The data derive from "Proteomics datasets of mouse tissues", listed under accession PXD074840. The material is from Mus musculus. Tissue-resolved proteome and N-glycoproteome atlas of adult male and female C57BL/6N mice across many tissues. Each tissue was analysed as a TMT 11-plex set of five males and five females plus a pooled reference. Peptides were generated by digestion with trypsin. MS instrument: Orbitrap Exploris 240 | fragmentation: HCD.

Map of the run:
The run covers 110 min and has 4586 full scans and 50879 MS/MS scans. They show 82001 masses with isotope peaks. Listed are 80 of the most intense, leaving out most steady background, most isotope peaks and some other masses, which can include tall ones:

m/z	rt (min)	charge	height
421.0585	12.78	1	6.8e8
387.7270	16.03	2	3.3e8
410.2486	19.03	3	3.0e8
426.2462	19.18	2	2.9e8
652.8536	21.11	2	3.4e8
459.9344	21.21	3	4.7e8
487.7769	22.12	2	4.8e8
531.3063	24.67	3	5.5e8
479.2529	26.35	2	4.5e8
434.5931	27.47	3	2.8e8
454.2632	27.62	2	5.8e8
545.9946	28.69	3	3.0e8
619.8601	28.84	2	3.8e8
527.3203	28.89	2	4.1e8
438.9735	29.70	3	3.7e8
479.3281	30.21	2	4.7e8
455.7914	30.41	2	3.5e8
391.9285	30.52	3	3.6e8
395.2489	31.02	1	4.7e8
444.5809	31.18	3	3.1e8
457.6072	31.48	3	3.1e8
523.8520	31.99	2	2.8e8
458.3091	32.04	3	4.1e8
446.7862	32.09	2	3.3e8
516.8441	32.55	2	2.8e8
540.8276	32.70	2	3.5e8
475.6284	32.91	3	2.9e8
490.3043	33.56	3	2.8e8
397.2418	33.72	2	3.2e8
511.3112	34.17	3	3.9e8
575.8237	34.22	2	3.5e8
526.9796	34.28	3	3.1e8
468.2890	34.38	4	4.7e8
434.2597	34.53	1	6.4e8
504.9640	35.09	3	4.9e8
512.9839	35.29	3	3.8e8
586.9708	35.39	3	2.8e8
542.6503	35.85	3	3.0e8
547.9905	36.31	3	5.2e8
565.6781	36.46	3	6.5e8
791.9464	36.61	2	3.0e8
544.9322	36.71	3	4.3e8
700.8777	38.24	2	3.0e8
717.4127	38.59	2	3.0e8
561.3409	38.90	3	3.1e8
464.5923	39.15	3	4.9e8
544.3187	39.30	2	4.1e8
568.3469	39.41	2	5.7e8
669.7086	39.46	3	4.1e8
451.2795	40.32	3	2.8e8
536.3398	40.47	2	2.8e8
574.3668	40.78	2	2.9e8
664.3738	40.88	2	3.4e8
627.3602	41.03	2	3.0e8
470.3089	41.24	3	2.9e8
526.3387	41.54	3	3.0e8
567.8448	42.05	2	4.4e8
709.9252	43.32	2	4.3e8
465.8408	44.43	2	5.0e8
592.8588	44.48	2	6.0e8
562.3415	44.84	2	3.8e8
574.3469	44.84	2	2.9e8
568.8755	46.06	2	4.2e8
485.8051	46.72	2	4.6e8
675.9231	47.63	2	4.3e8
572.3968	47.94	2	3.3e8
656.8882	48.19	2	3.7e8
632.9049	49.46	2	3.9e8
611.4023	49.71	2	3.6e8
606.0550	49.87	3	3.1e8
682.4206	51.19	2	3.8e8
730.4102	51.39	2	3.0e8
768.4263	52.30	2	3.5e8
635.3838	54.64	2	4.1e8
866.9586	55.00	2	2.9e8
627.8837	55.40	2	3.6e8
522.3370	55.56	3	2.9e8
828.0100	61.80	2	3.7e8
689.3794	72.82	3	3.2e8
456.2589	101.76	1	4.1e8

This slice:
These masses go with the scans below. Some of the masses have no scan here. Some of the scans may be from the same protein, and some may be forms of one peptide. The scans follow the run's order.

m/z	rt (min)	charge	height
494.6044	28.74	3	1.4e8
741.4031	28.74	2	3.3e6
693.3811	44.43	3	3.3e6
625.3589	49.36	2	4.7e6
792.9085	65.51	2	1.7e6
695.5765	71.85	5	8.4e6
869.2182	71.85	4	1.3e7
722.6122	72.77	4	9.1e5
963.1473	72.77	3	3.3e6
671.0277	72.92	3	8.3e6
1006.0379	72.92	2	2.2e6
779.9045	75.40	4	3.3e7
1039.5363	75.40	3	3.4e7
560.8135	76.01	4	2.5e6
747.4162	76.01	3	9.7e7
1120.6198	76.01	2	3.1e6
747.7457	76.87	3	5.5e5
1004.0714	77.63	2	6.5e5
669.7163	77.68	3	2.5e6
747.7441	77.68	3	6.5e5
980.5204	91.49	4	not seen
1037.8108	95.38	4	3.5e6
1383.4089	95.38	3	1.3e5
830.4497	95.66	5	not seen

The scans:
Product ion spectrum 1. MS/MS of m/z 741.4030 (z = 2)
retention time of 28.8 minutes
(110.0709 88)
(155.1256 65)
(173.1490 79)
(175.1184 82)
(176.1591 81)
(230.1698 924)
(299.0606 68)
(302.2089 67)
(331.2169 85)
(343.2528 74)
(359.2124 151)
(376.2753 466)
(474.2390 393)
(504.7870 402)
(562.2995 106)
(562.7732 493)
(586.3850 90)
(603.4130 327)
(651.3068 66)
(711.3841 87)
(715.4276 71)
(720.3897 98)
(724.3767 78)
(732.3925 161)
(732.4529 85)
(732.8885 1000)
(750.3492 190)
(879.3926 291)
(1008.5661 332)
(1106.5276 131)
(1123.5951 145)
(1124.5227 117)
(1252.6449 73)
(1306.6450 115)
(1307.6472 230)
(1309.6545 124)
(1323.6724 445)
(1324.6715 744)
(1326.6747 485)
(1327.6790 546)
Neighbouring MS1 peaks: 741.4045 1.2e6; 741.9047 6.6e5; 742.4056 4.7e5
Annotation:
y1+ +K[TMT6plex]: 376.2753
y3+ +AR: 603.4130
y4+ +E: 732.4529
y6+ +FE: 1008.5661
y6++: 504.7870
y7+ +D: 1123.5951
y7++: 562.2995
b1+ +[TMT6plex]-E: 359.2124
b2+ +D: 474.2390
b4+ +FE: 750.3492
b5+ +E: 879.3926
b7+ +AR: 1106.5276
y3-NH3+: 586.3850
y4-NH3+: 715.4276
a1+: 331.2169
prec-H2O++: 732.3925
prec-NH3++: 732.8885
cleaved tag: 230.1698
First choice: [TMT6plex]-EDFEEARK[TMT6plex]
Match confidence: 99%

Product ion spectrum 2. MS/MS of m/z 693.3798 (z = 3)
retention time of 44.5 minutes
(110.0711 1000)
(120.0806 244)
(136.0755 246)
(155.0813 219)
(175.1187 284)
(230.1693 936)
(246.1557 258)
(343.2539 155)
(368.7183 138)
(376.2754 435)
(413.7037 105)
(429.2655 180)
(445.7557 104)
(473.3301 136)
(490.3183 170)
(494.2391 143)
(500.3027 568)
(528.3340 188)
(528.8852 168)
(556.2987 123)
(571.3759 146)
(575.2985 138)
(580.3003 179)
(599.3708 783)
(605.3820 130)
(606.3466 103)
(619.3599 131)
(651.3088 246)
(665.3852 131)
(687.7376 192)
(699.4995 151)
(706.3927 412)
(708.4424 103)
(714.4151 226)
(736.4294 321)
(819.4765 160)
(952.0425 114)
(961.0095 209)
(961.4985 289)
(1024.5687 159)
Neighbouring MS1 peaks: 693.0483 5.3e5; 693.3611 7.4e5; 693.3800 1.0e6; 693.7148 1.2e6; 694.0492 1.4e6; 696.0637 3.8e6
Annotation:
y1+ +R: 175.1187
y2+ +A: 246.1557
y5+ +FEE: 651.3088
b1+ +[TMT6plex]-L: 343.2539
b3+ +AN: 528.3340
b9++: 714.4151
immonium F: 120.0806
cleaved tag: 230.1693
First choice: [TMT6plex]-LANIGQK[TMT6plex]EDFEEAR
Match confidence: 70%
Alternatives: anything else (30%)

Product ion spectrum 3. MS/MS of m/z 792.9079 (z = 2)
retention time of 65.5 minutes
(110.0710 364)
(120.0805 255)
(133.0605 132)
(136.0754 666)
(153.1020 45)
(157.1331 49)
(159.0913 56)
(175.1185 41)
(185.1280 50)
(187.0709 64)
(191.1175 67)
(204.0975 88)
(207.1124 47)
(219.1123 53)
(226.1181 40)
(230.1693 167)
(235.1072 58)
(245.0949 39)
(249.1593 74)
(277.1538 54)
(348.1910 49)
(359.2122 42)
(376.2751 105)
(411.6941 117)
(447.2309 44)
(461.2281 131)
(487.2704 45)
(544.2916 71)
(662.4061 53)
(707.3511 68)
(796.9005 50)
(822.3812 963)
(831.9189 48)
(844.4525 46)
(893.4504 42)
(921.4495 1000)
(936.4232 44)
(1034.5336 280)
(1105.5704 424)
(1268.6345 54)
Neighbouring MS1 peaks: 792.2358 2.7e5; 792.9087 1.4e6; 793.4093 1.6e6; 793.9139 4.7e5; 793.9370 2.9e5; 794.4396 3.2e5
Annotation:
y1+ +N: 133.0605
y2+ +A: 204.0975
b1+ +[TMT6plex]-E: 359.2122
b2+ +Q: 487.2704
b3+ +G: 544.2916
b4+ +Y: 707.3511
b5+ +D: 822.3812
b6+ +V: 921.4495
b7+ +I: 1034.5336
b8+ +A: 1105.5704
b9+ +Y: 1268.6345
y2-NH3+: 187.0709
a6+: 893.4504
IA-CO internal: 157.1331
IA internal: 185.1280
AY-CO internal: 207.1124
AY internal: 235.1072
YL-CO internal: 249.1593
YL internal: 277.1538
IAY internal: 348.1910
immonium Y: 136.0754
cleaved tag: 230.1693
First choice: [TMT6plex]-EQGYDVIAYLAN
Match confidence: 99%

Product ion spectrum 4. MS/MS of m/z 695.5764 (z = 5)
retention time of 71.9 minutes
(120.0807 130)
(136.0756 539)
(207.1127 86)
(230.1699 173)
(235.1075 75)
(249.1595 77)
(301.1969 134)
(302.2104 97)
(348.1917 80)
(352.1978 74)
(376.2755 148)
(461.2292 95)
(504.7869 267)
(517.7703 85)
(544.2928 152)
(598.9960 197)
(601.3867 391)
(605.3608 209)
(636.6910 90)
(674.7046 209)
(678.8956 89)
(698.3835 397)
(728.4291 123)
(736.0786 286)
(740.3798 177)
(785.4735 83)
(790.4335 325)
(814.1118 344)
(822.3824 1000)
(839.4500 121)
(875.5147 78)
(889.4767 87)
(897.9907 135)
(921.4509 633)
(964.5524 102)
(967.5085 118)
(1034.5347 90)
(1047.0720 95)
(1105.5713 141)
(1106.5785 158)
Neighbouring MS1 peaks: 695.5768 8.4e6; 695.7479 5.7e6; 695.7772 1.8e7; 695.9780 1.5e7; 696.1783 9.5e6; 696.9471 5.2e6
Compared with scan 3, the neutral mass is about 1889.04 Da heavier. The peaks in common include that scan's b3+, b5+, b6+, b7+ and b8+.
Annotation:
y1+ +K[TMT6plex]: 376.2755
y3++ +AR: 302.2104
y6++ +FEE: 504.7869
y11++: 897.9907
y11+++: 598.9960
y12+++ +I: 636.6910
y13+++ +N: 674.7046
y14++ +A: 1047.0720
y14+++: 698.3835
y15+++ +L: 736.0786
y16+++ +Y: 790.4335
y17+++ +A: 814.1118
b3+ +[TMT6plex]-EQG: 544.2928
b5+ +YD: 822.3824
b6+ +V: 921.4509
b7+ +I: 1034.5347
b8+ +A: 1105.5713
y11-NH3++: 889.4767
AY-CO internal: 207.1127
AY internal: 235.1075
IAY internal: 348.1917
immonium F: 120.0807
immonium Y: 136.0756
cleaved tag: 230.1699
b8+ isotope: 1106.5785
First choice: [TMT6plex]-EQGYDVIAYLANIGQK[TMT6plex]EDFEEARK[TMT6plex]
Match confidence: 99%
Likely also present: [TMT6plex]-EFSFVQLSDAYSTGSSLMPQK[TMT6plex], 4+, precursor 695.86. Ions: y3+ 601.3867, b4+ 740.3798, b5+ 839.4500, b6+ 967.5085

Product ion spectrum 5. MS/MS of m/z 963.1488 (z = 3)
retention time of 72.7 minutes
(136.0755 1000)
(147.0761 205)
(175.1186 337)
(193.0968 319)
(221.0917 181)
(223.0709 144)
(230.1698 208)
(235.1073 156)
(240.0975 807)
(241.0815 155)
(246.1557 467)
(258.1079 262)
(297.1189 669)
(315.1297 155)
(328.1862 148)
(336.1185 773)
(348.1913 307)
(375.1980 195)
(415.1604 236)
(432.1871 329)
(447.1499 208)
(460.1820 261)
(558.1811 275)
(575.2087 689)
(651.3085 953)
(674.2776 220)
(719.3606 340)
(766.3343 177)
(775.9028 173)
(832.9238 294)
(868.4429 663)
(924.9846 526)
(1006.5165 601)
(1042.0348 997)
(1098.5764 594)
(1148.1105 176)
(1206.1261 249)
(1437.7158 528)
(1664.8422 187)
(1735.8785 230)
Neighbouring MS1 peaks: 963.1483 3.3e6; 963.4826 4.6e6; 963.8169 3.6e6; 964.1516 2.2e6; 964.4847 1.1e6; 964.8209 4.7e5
Annotation:
y1+ +R: 175.1186
y2+ +A: 246.1557
y3+ +E: 375.1980
y5+ +FE: 651.3085
y6+ +D: 766.3343
y10+: 1437.7158
y10++: 719.3606
y11++ +I: 775.9028
y12+ +N: 1664.8422
y12++: 832.9238
y13+ +A: 1735.8785
y13++: 868.4429
y14++ +L: 924.9846
y15++ +Y: 1006.5165
y16++ +A: 1042.0348
y17++ +I: 1098.5764
y18++ +V: 1148.1105
b2+ +EQ: 258.1079
b3+ +G: 315.1297
b2-H2O+: 240.0975
b2-NH3+: 241.0815
b3-H2O+: 297.1189
b4-H2O+: 460.1820
b5-H2O+: 575.2087
b6-H2O+: 674.2776
GY-CO internal: 193.0968
GY internal: 221.0917
AY internal: 235.1073
DVI internal: 328.1862
GYD internal: 336.1185
IAY internal: 348.1913
immonium Y: 136.0755
cleaved tag: 230.1698
First choice: EQGYDVIAYLANIGQK[TMT6plex]EDFEEAR
Match confidence: 99%

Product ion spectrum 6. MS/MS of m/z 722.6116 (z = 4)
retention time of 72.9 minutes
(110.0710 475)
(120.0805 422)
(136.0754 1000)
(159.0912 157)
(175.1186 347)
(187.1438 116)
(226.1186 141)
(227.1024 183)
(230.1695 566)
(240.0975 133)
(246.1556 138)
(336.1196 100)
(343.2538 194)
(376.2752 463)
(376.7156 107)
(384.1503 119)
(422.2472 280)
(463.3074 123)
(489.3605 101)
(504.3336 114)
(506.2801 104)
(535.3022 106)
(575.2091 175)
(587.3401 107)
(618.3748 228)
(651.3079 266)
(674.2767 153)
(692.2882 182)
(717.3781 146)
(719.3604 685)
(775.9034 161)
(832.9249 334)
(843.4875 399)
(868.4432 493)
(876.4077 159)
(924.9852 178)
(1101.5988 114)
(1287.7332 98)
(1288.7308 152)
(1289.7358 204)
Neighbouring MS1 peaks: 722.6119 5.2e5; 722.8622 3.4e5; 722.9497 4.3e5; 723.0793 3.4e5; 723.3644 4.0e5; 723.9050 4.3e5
The same neutral mass as scan 5, in a different charge state and at about the same time. Shared peaks include that scan's y1+, y2+, y5+, y10++, y11++, y12++, y13++ and y14++.
Annotation:
y1+ +R: 175.1186
y2+ +A: 246.1556
y5+ +FEE: 651.3079
y10++: 719.3604
y11++ +I: 775.9034
y12++ +N: 832.9249
y13++ +A: 868.4432
y14++ +L: 924.9852
b6+: 692.2882
b8+ +IA: 876.4077
b2-H2O+: 240.0975
b5-H2O+: 575.2091
b6-H2O+: 674.2767
GYD internal: 336.1196
immonium F: 120.0805
immonium Y: 136.0754
cleaved tag: 230.1695
First choice: EQGYDVIAYLANIGQK[TMT6plex]EDFEEAR
Match confidence: 90%

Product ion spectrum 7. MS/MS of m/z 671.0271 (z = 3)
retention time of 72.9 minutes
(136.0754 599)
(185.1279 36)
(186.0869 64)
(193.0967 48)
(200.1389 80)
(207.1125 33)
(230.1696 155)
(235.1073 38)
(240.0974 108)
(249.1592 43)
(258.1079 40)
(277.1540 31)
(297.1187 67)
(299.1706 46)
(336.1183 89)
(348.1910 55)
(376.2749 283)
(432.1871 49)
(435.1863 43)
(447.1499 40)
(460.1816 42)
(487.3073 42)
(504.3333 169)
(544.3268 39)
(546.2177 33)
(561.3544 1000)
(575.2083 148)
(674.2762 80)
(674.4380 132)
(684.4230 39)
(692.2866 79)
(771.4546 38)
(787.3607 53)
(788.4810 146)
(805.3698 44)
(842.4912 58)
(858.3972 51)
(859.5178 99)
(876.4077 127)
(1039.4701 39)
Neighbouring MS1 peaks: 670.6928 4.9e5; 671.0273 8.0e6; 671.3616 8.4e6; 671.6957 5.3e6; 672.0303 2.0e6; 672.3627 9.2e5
Relative to scan 5, this peptide measures about 876.37 Da lighter. Recurring here: that scan's b2+. Moved by the same mass: that scan's y10+ to 561.3544 (y3+ here), y12+ to 788.4810 (y5+ here), y13+ to 859.5178 (y6+ here).
Annotation:
y1+ +K[TMT6plex]: 376.2749
y2+ +Q: 504.3333
y3+ +G: 561.3544
y4+ +I: 674.4380
y5+ +N: 788.4810
y6+ +A: 859.5178
b2+ +EQ: 258.1079
b6+: 692.2866
b7+ +I: 805.3698
b8+ +A: 876.4077
b9+ +Y: 1039.4701
y2-NH3+: 487.3073
y3-NH3+: 544.3268
y5-NH3+: 771.4546
y6-NH3+: 842.4912
b2-H2O+: 240.0974
b3-H2O+: 297.1187
b4-H2O+: 460.1816
b5-H2O+: 575.2083
b6-H2O+: 674.2762
b7-H2O+: 787.3607
b8-H2O+: 858.3972
IA internal: 185.1279
QG internal: 186.0869
AY-CO internal: 207.1125
AY internal: 235.1073
YL-CO internal: 249.1592
YL internal: 277.1540
LAN internal: 299.1706
GYD internal: 336.1183
IAY internal: 348.1910
GYDV internal: 435.1863
immonium Y: 136.0754
cleaved tag: 230.1696
First choice: EQGYDVIAYLANIGQK[TMT6plex]
Match confidence: 99%

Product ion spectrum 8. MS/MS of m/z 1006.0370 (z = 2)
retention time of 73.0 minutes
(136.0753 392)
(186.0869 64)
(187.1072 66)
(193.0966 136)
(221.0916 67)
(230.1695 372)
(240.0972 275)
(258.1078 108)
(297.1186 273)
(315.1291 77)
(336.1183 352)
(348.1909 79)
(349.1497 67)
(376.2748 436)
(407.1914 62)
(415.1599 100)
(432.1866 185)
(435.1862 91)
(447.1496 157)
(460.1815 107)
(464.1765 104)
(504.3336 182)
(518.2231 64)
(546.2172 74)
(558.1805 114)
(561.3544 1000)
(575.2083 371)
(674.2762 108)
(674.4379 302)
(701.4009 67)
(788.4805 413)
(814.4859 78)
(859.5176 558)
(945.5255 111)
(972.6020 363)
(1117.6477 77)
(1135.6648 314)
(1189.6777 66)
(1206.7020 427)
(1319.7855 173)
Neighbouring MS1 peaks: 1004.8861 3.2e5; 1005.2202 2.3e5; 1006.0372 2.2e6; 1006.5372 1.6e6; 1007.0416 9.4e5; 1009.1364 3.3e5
Same neutral mass as scan 7, at another charge and at about the same time. Recurring here: scan 7's b2+, y1+, y2+, y3+, y4+, y5+ and y6+.
Annotation:
y1+ +K[TMT6plex]: 376.2748
y2+ +Q: 504.3336
y3+ +G: 561.3544
y4+ +I: 674.4379
y5+ +N: 788.4805
y6+ +A: 859.5176
y7+ +L: 972.6020
y8+ +Y: 1135.6648
y9+ +A: 1206.7020
y10+ +I: 1319.7855
b2+ +EQ: 258.1078
b3+ +G: 315.1291
y9-NH3+: 1189.6777
b2-H2O+: 240.0972
b3-H2O+: 297.1186
b4-H2O+: 460.1815
b5-H2O+: 575.2083
b6-H2O+: 674.2762
QG internal: 186.0869
GY-CO internal: 193.0966
GY internal: 221.0916
GYD internal: 336.1183
IAY internal: 348.1909
QGY internal: 349.1497
GYDV internal: 435.1862
QGYD internal: 464.1765
immonium Y: 136.0753
cleaved tag: 230.1695
First choice: EQGYDVIAYLANIGQK[TMT6plex]
Match confidence: 99%

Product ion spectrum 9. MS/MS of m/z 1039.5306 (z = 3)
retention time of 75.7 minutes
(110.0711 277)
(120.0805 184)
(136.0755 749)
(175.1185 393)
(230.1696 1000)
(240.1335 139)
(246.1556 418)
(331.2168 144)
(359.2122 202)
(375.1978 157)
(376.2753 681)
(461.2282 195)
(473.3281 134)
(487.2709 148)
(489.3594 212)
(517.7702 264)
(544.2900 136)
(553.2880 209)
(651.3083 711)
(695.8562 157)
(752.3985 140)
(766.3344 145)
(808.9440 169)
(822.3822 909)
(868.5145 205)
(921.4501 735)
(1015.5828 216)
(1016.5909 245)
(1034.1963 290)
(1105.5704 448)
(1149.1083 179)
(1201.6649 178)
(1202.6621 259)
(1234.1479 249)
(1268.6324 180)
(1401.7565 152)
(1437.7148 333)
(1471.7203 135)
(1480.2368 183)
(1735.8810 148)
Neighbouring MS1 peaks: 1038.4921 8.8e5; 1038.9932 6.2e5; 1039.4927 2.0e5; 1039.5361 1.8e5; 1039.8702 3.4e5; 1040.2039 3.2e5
Compared with scan 5, this peptide measures about 229.15 Da heavier. Recurring here: scan 5's y1+, y2+, y3+, y5+, y6+, y10+ and y13+.
Annotation:
y1+ +R: 175.1185
y2+ +A: 246.1556
y3+ +E: 375.1978
y5+ +FE: 651.3083
y6+ +D: 766.3344
y10+: 1437.7148
y13+ +ANI: 1735.8810
b1+ +[TMT6plex]-E: 359.2122
b2+ +Q: 487.2709
b3+ +G: 544.2900
b5+ +YD: 822.3822
b6+ +V: 921.4501
b8+ +IA: 1105.5704
b9+ +Y: 1268.6324
a1+: 331.2168
immonium F: 120.0805
immonium Y: 136.0755
cleaved tag: 230.1696
First choice: [TMT6plex]-EQGYDVIAYLANIGQK[TMT6plex]EDFEEAR
Match confidence: 90%

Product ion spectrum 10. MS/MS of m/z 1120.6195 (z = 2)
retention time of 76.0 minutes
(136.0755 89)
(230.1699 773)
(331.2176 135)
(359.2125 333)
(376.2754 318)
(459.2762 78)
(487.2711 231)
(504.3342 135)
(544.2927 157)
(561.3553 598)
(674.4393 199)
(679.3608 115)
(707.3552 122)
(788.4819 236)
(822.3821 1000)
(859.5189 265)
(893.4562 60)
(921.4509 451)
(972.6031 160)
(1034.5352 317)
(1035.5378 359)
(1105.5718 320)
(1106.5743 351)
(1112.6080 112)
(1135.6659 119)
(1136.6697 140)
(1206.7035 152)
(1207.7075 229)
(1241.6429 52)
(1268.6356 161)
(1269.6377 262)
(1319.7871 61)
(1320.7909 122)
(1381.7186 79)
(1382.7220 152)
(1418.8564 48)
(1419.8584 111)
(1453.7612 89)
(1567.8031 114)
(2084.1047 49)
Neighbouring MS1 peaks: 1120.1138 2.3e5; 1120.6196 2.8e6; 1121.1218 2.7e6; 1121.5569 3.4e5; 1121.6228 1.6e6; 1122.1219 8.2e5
Compared with scan 7, the neutral mass is about 229.16 Da heavier. Shared peaks include scan 7's y1+, y2+, y3+, y4+, y5+ and y6+. Moved by the same mass: that scan's b2+ to 487.2711, b6+ to 921.4509, b7+ to 1034.5352, b8+ to 1105.5718, b9+ to 1268.6356.
Annotation:
y1+ +K[TMT6plex]: 376.2754
y2+ +Q: 504.3342
y3+ +G: 561.3553
y4+ +I: 674.4393
y5+ +N: 788.4819
y6+ +A: 859.5189
y7+ +L: 972.6031
y8+ +Y: 1135.6659
y9+ +A: 1206.7035
y10+ +I: 1319.7871
y11+ +V: 1418.8564
b1+ +[TMT6plex]-E: 359.2125
b2+ +Q: 487.2711
b3+ +G: 544.2927
b4+ +Y: 707.3552
b5+ +D: 822.3821
b6+ +V: 921.4509
b7+ +I: 1034.5352
b8+ +A: 1105.5718
b9+ +Y: 1268.6356
b10+ +L: 1381.7186
a1+: 331.2176
a2+: 459.2762
a4+: 679.3608
a6+: 893.4562
immonium Y: 136.0755
cleaved tag: 230.1699
b7+ isotope: 1035.5378
b8+ isotope: 1106.5743
y8+ isotope: 1136.6697
First choice: [TMT6plex]-EQGYDVIAYLANIGQK[TMT6plex]
Match confidence: 99%

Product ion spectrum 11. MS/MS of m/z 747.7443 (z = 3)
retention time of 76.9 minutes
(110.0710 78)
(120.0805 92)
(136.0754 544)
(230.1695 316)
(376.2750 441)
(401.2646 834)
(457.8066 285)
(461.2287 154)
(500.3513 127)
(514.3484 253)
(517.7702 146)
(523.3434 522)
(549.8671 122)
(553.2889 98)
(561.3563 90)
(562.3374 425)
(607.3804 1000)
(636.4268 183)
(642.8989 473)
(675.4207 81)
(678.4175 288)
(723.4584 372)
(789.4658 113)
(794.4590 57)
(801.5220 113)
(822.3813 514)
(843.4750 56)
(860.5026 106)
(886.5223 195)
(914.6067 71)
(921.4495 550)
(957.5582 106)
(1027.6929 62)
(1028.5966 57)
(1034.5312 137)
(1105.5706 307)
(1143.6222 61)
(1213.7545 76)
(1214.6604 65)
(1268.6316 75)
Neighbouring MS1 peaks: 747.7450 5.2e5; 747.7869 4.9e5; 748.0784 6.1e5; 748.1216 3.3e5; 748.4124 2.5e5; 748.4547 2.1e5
Compared with scan 10, this peptide measures about 0.99 Da heavier. The peaks in common include scan 10's b5+, b6+, b7+, b8+, b9+ and y1+. Shifted by that mass: that scan's y3+ to 562.3374, y4+ to 675.4207, y5+ to 789.4658, y6+ to 860.5026.
Annotation:
y1+ +K[TMT6plex]: 376.2750
y3+ +GQ[Deamidated]: 562.3374
y4+ +I: 675.4207
y5+ +N: 789.4658
y6+ +A: 860.5026
b5+: 822.3813
b6+ +V: 921.4495
b7+ +I: 1034.5312
b8+ +A: 1105.5706
b9+ +Y: 1268.6316
y6-NH3+: 843.4750
immonium Y: 136.0754
cleaved tag: 230.1695
First choice: [TMT6plex]-EQGYDVIAYLANIGQ[Deamidated]K[TMT6plex]
Match confidence: 98%

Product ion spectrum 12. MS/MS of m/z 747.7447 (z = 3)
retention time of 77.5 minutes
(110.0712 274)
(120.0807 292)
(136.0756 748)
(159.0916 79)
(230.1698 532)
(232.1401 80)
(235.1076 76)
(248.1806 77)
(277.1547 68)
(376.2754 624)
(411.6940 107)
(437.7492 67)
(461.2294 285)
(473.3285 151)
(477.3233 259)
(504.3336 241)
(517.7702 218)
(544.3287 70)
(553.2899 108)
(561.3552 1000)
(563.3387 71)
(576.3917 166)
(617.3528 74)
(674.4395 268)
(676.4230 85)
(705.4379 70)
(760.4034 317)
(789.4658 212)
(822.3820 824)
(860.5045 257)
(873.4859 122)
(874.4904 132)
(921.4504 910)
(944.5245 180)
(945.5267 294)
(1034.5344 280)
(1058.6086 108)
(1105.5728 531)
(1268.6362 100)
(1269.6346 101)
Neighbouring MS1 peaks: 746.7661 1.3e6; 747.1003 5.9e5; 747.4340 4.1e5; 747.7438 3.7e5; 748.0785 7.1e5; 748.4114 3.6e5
The same precursor as scan 11. A modification may sit on another residue here, which would move the fragments between the two sites. Recurring here: that scan's b5+, b6+, b7+, b8+, b9+, y1+, y5+ and y6+.
Annotation:
y1+ +K[TMT6plex]: 376.2754
y2+ +Q: 504.3336
y3+ +G: 561.3552
y4+ +I: 674.4395
y5+ +N[Deamidated]: 789.4658
y6+ +A: 860.5045
b5+: 822.3820
b6+ +V: 921.4504
b7+ +I: 1034.5344
b8+ +A: 1105.5728
b9+ +Y: 1268.6362
y3-NH3+: 544.3287
AY internal: 235.1076
YL internal: 277.1547
immonium Y: 136.0756
cleaved tag: 230.1698
b9+ isotope: 1269.6346
First choice: [TMT6plex]-EQGYDVIAYLAN[Deamidated]IGQK[TMT6plex]
Match confidence: 99%

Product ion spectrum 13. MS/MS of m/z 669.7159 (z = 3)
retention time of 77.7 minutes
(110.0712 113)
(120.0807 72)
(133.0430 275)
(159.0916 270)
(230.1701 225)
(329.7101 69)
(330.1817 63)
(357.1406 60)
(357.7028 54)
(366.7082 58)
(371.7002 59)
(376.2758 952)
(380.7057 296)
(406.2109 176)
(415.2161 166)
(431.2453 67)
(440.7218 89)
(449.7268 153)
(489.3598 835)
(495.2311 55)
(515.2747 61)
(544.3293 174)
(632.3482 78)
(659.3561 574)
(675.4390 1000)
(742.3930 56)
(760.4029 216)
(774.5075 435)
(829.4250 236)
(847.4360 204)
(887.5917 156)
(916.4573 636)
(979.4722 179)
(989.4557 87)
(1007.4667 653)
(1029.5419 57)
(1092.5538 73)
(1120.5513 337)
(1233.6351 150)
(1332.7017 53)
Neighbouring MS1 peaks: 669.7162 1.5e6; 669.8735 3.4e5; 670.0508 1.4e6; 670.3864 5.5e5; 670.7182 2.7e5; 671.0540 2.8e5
Annotation:
y1+ +K[TMT6plex]: 376.2758
y2+ +L: 489.3598
y3+ +W: 675.4390
y4+ +V: 774.5075
y5+ +L: 887.5917
b3+ +[TMT6plex]-SGG: 431.2453
b4+ +L: 544.3293
b5+ +D: 659.3561
b6+ +T: 760.4029
b7+ +S: 847.4360
b8+ +C[Carbamidomethyl]: 1007.4667
b9+ +I: 1120.5513
b10+ +L: 1233.6351
b11+ +V: 1332.7017
y3-NH3++: 329.7101
b6-H2O+: 742.3930
b7-H2O+: 829.4250
b8-H2O+: 989.4557
a8+: 979.4722
a9+: 1092.5538
immonium C(cam): 133.0430
immonium W: 159.0916
cleaved tag: 230.1701
First choice: [TMT6plex]-SGGLDTSC[Carbamidomethyl]ILVWLK[TMT6plex]
Match confidence: 99%

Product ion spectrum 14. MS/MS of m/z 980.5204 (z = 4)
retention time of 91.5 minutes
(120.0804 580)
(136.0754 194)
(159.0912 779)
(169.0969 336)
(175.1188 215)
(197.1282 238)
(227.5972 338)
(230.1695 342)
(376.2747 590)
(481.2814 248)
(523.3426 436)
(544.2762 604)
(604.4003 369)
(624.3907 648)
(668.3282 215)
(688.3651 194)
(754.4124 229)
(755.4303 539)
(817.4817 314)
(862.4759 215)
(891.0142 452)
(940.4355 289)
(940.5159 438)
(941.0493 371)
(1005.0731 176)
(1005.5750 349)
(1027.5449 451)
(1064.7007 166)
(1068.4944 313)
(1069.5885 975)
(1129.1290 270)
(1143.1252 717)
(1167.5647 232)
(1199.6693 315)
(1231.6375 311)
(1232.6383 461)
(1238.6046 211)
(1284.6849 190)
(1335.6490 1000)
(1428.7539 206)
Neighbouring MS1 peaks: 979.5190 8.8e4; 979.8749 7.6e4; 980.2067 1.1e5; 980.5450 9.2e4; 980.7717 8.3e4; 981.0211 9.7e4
Annotation:
y1+ +R: 175.1188
y8+: 940.4355
y9+ +Q: 1068.4944
y10+ +V: 1167.5647
y11+ +A: 1238.6046
y12+ +P: 1335.6490
y12++: 668.3282
b3+ +[TMT6plex]-KVF: 604.4003
b6++ +IED: 481.2814
b10++: 817.4817
b11++ +F: 891.0142
b13++ +VE: 1005.0731
b14++ +E: 1069.5885
b15++ +F: 1143.1252
b16++ +I: 1199.6693
PA internal: 169.0969
immonium F: 120.0804
immonium Y: 136.0754
immonium W: 159.0912
cleaved tag: 230.1695
b13++ isotope: 1005.5750
First choice: [TMT6plex]-KVFIEDVSK[TMT6plex]EFVEEFIWPAVQSSALYEDR
Match confidence: 98%

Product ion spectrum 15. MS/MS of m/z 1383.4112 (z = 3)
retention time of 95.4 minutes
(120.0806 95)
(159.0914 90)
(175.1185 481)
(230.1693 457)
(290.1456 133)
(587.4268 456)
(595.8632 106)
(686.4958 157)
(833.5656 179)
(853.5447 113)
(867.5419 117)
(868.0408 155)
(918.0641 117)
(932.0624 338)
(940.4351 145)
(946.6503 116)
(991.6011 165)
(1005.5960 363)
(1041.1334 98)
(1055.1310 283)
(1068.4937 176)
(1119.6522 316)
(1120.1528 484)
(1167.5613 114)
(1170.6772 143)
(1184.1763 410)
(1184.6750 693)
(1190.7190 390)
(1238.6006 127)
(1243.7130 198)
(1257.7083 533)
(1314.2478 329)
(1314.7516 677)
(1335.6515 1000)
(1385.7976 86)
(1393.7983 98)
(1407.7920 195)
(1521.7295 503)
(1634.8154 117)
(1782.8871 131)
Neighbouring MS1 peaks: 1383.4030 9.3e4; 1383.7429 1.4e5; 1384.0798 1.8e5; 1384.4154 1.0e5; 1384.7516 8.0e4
Against scan 14, the neutral mass is about 229.16 Da heavier. Recurring here: scan 14's y1+, y8+, y9+, y10+, y11+ and y12+. Moved by the same mass, divided by the ion's charge: scan 14's b3+ to 833.5656, b6++ to 595.8632, b10++ to 932.0624, b11++ to 1005.5960, b13++ to 1119.6522.
Annotation:
y1+ +R: 175.1185
y2+ +D: 290.1456
y8+: 940.4351
y9+ +Q: 1068.4937
y10+ +V: 1167.5613
y11+ +A: 1238.6006
y12+ +P: 1335.6515
y13+ +W: 1521.7295
y14+ +I: 1634.8154
b1+ +[TMT6plex]-K[TMT6plex]: 587.4268
b2+ +V: 686.4958
b3+ +F: 833.5656
b4+ +I: 946.6503
b6+ +ED: 1190.7190
b6++: 595.8632
b9++ +VSK[TMT6plex]: 867.5419
b10++ +E: 932.0624
b11++ +F: 1005.5960
b12++ +V: 1055.1310
b13++ +E: 1119.6522
b14++ +E: 1184.1763
b15++ +F: 1257.7083
b16++ +I: 1314.2478
immonium F: 120.0806
immonium W: 159.0914
cleaved tag: 230.1693
b9++ isotope: 868.0408
b13++ isotope: 1120.1528
b14++ isotope: 1184.6750
b16++ isotope: 1314.7516
First choice: [TMT6plex]-K[TMT6plex]VFIEDVSK[TMT6plex]EFVEEFIWPAVQSSALYEDR
Match confidence: 99%

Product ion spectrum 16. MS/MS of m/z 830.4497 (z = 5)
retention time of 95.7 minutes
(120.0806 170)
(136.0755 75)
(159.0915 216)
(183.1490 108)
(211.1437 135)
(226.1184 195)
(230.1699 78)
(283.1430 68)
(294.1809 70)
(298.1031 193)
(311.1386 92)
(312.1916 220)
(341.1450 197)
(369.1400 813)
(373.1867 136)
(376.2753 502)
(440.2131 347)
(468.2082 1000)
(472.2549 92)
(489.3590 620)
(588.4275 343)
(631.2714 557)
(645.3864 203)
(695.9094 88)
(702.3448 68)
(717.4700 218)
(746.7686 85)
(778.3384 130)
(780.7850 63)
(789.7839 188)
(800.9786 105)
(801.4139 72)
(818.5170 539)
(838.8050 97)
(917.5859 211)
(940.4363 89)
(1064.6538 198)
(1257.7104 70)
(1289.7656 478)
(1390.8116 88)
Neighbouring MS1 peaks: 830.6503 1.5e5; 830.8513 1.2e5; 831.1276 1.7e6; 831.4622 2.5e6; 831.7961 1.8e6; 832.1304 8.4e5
Annotation:
y8+: 940.4363
b7+: 1289.7656
b7++: 645.3864
b13+++: 746.7686
b14+++ +E: 789.7839
b15++ +F: 1257.7104
b15+++: 838.8050
immonium F: 120.0806
immonium Y: 136.0755
immonium W: 159.0915
cleaved tag: 230.1699
First choice: [TMT6plex]-K[TMT6plex]VFIEDVSK[TMT6plex]EFVEEFIWPAVQSSALYEDR
Match confidence: 60%
Alternatives: anything else (40%)

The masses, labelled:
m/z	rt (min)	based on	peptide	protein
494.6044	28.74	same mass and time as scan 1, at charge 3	[TMT6plex]-EDFEEARK[TMT6plex]	Ass1
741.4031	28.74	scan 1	[TMT6plex]-EDFEEARK[TMT6plex]	Ass1
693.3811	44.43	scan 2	[TMT6plex]-LANIGQK[TMT6plex]EDFEEAR (uncertain)	Ass1, if the peptide is right
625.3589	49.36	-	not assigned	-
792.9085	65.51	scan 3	[TMT6plex]-EQGYDVIAYLAN	Ass1
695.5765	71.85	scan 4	[TMT6plex]-EQGYDVIAYLANIGQK[TMT6plex]EDFEEARK[TMT6plex]	Ass1
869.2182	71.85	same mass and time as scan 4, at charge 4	[TMT6plex]-EQGYDVIAYLANIGQK[TMT6plex]EDFEEARK[TMT6plex]	Ass1
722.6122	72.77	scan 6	EQGYDVIAYLANIGQK[TMT6plex]EDFEEAR	Ass1
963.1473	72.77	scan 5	EQGYDVIAYLANIGQK[TMT6plex]EDFEEAR	Ass1
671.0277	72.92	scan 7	EQGYDVIAYLANIGQK[TMT6plex]	Ass1
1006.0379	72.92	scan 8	EQGYDVIAYLANIGQK[TMT6plex]	Ass1
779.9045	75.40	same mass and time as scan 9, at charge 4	[TMT6plex]-EQGYDVIAYLANIGQK[TMT6plex]EDFEEAR	Ass1
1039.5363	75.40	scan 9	[TMT6plex]-EQGYDVIAYLANIGQK[TMT6plex]EDFEEAR	Ass1
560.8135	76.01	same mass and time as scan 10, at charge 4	[TMT6plex]-EQGYDVIAYLANIGQK[TMT6plex]	Ass1
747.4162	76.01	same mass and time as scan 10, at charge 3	[TMT6plex]-EQGYDVIAYLANIGQK[TMT6plex]	Ass1
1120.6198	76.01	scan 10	[TMT6plex]-EQGYDVIAYLANIGQK[TMT6plex]	Ass1
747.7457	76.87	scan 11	[TMT6plex]-EQGYDVIAYLANIGQ[Deamidated]K[TMT6plex]	Ass1
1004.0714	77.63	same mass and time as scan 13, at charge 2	[TMT6plex]-SGGLDTSC[Carbamidomethyl]ILVWLK[TMT6plex]	Ass1
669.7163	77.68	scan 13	[TMT6plex]-SGGLDTSC[Carbamidomethyl]ILVWLK[TMT6plex]	Ass1
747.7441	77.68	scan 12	[TMT6plex]-EQGYDVIAYLAN[Deamidated]IGQK[TMT6plex]	Ass1
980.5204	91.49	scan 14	[TMT6plex]-KVFIEDVSK[TMT6plex]EFVEEFIWPAVQSSALYEDR	Ass1
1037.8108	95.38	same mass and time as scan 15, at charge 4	[TMT6plex]-K[TMT6plex]VFIEDVSK[TMT6plex]EFVEEFIWPAVQSSALYEDR	Ass1
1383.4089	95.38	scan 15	[TMT6plex]-K[TMT6plex]VFIEDVSK[TMT6plex]EFVEEFIWPAVQSSALYEDR	Ass1
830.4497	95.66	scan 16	[TMT6plex]-K[TMT6plex]VFIEDVSK[TMT6plex]EFVEEFIWPAVQSSALYEDR (uncertain)	Ass1, if the peptide is right

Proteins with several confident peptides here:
- Scans 1, 3, 4, 5, 6, 7, 8, 9, 10, 11, 12, 13, 14 and 15: 7 peptides of Argininosuccinate synthase (Ass1, P16460). These scans cover residues 12-49 and 58-86 of its 412 residues. Scans 2 and 16 may belong here too.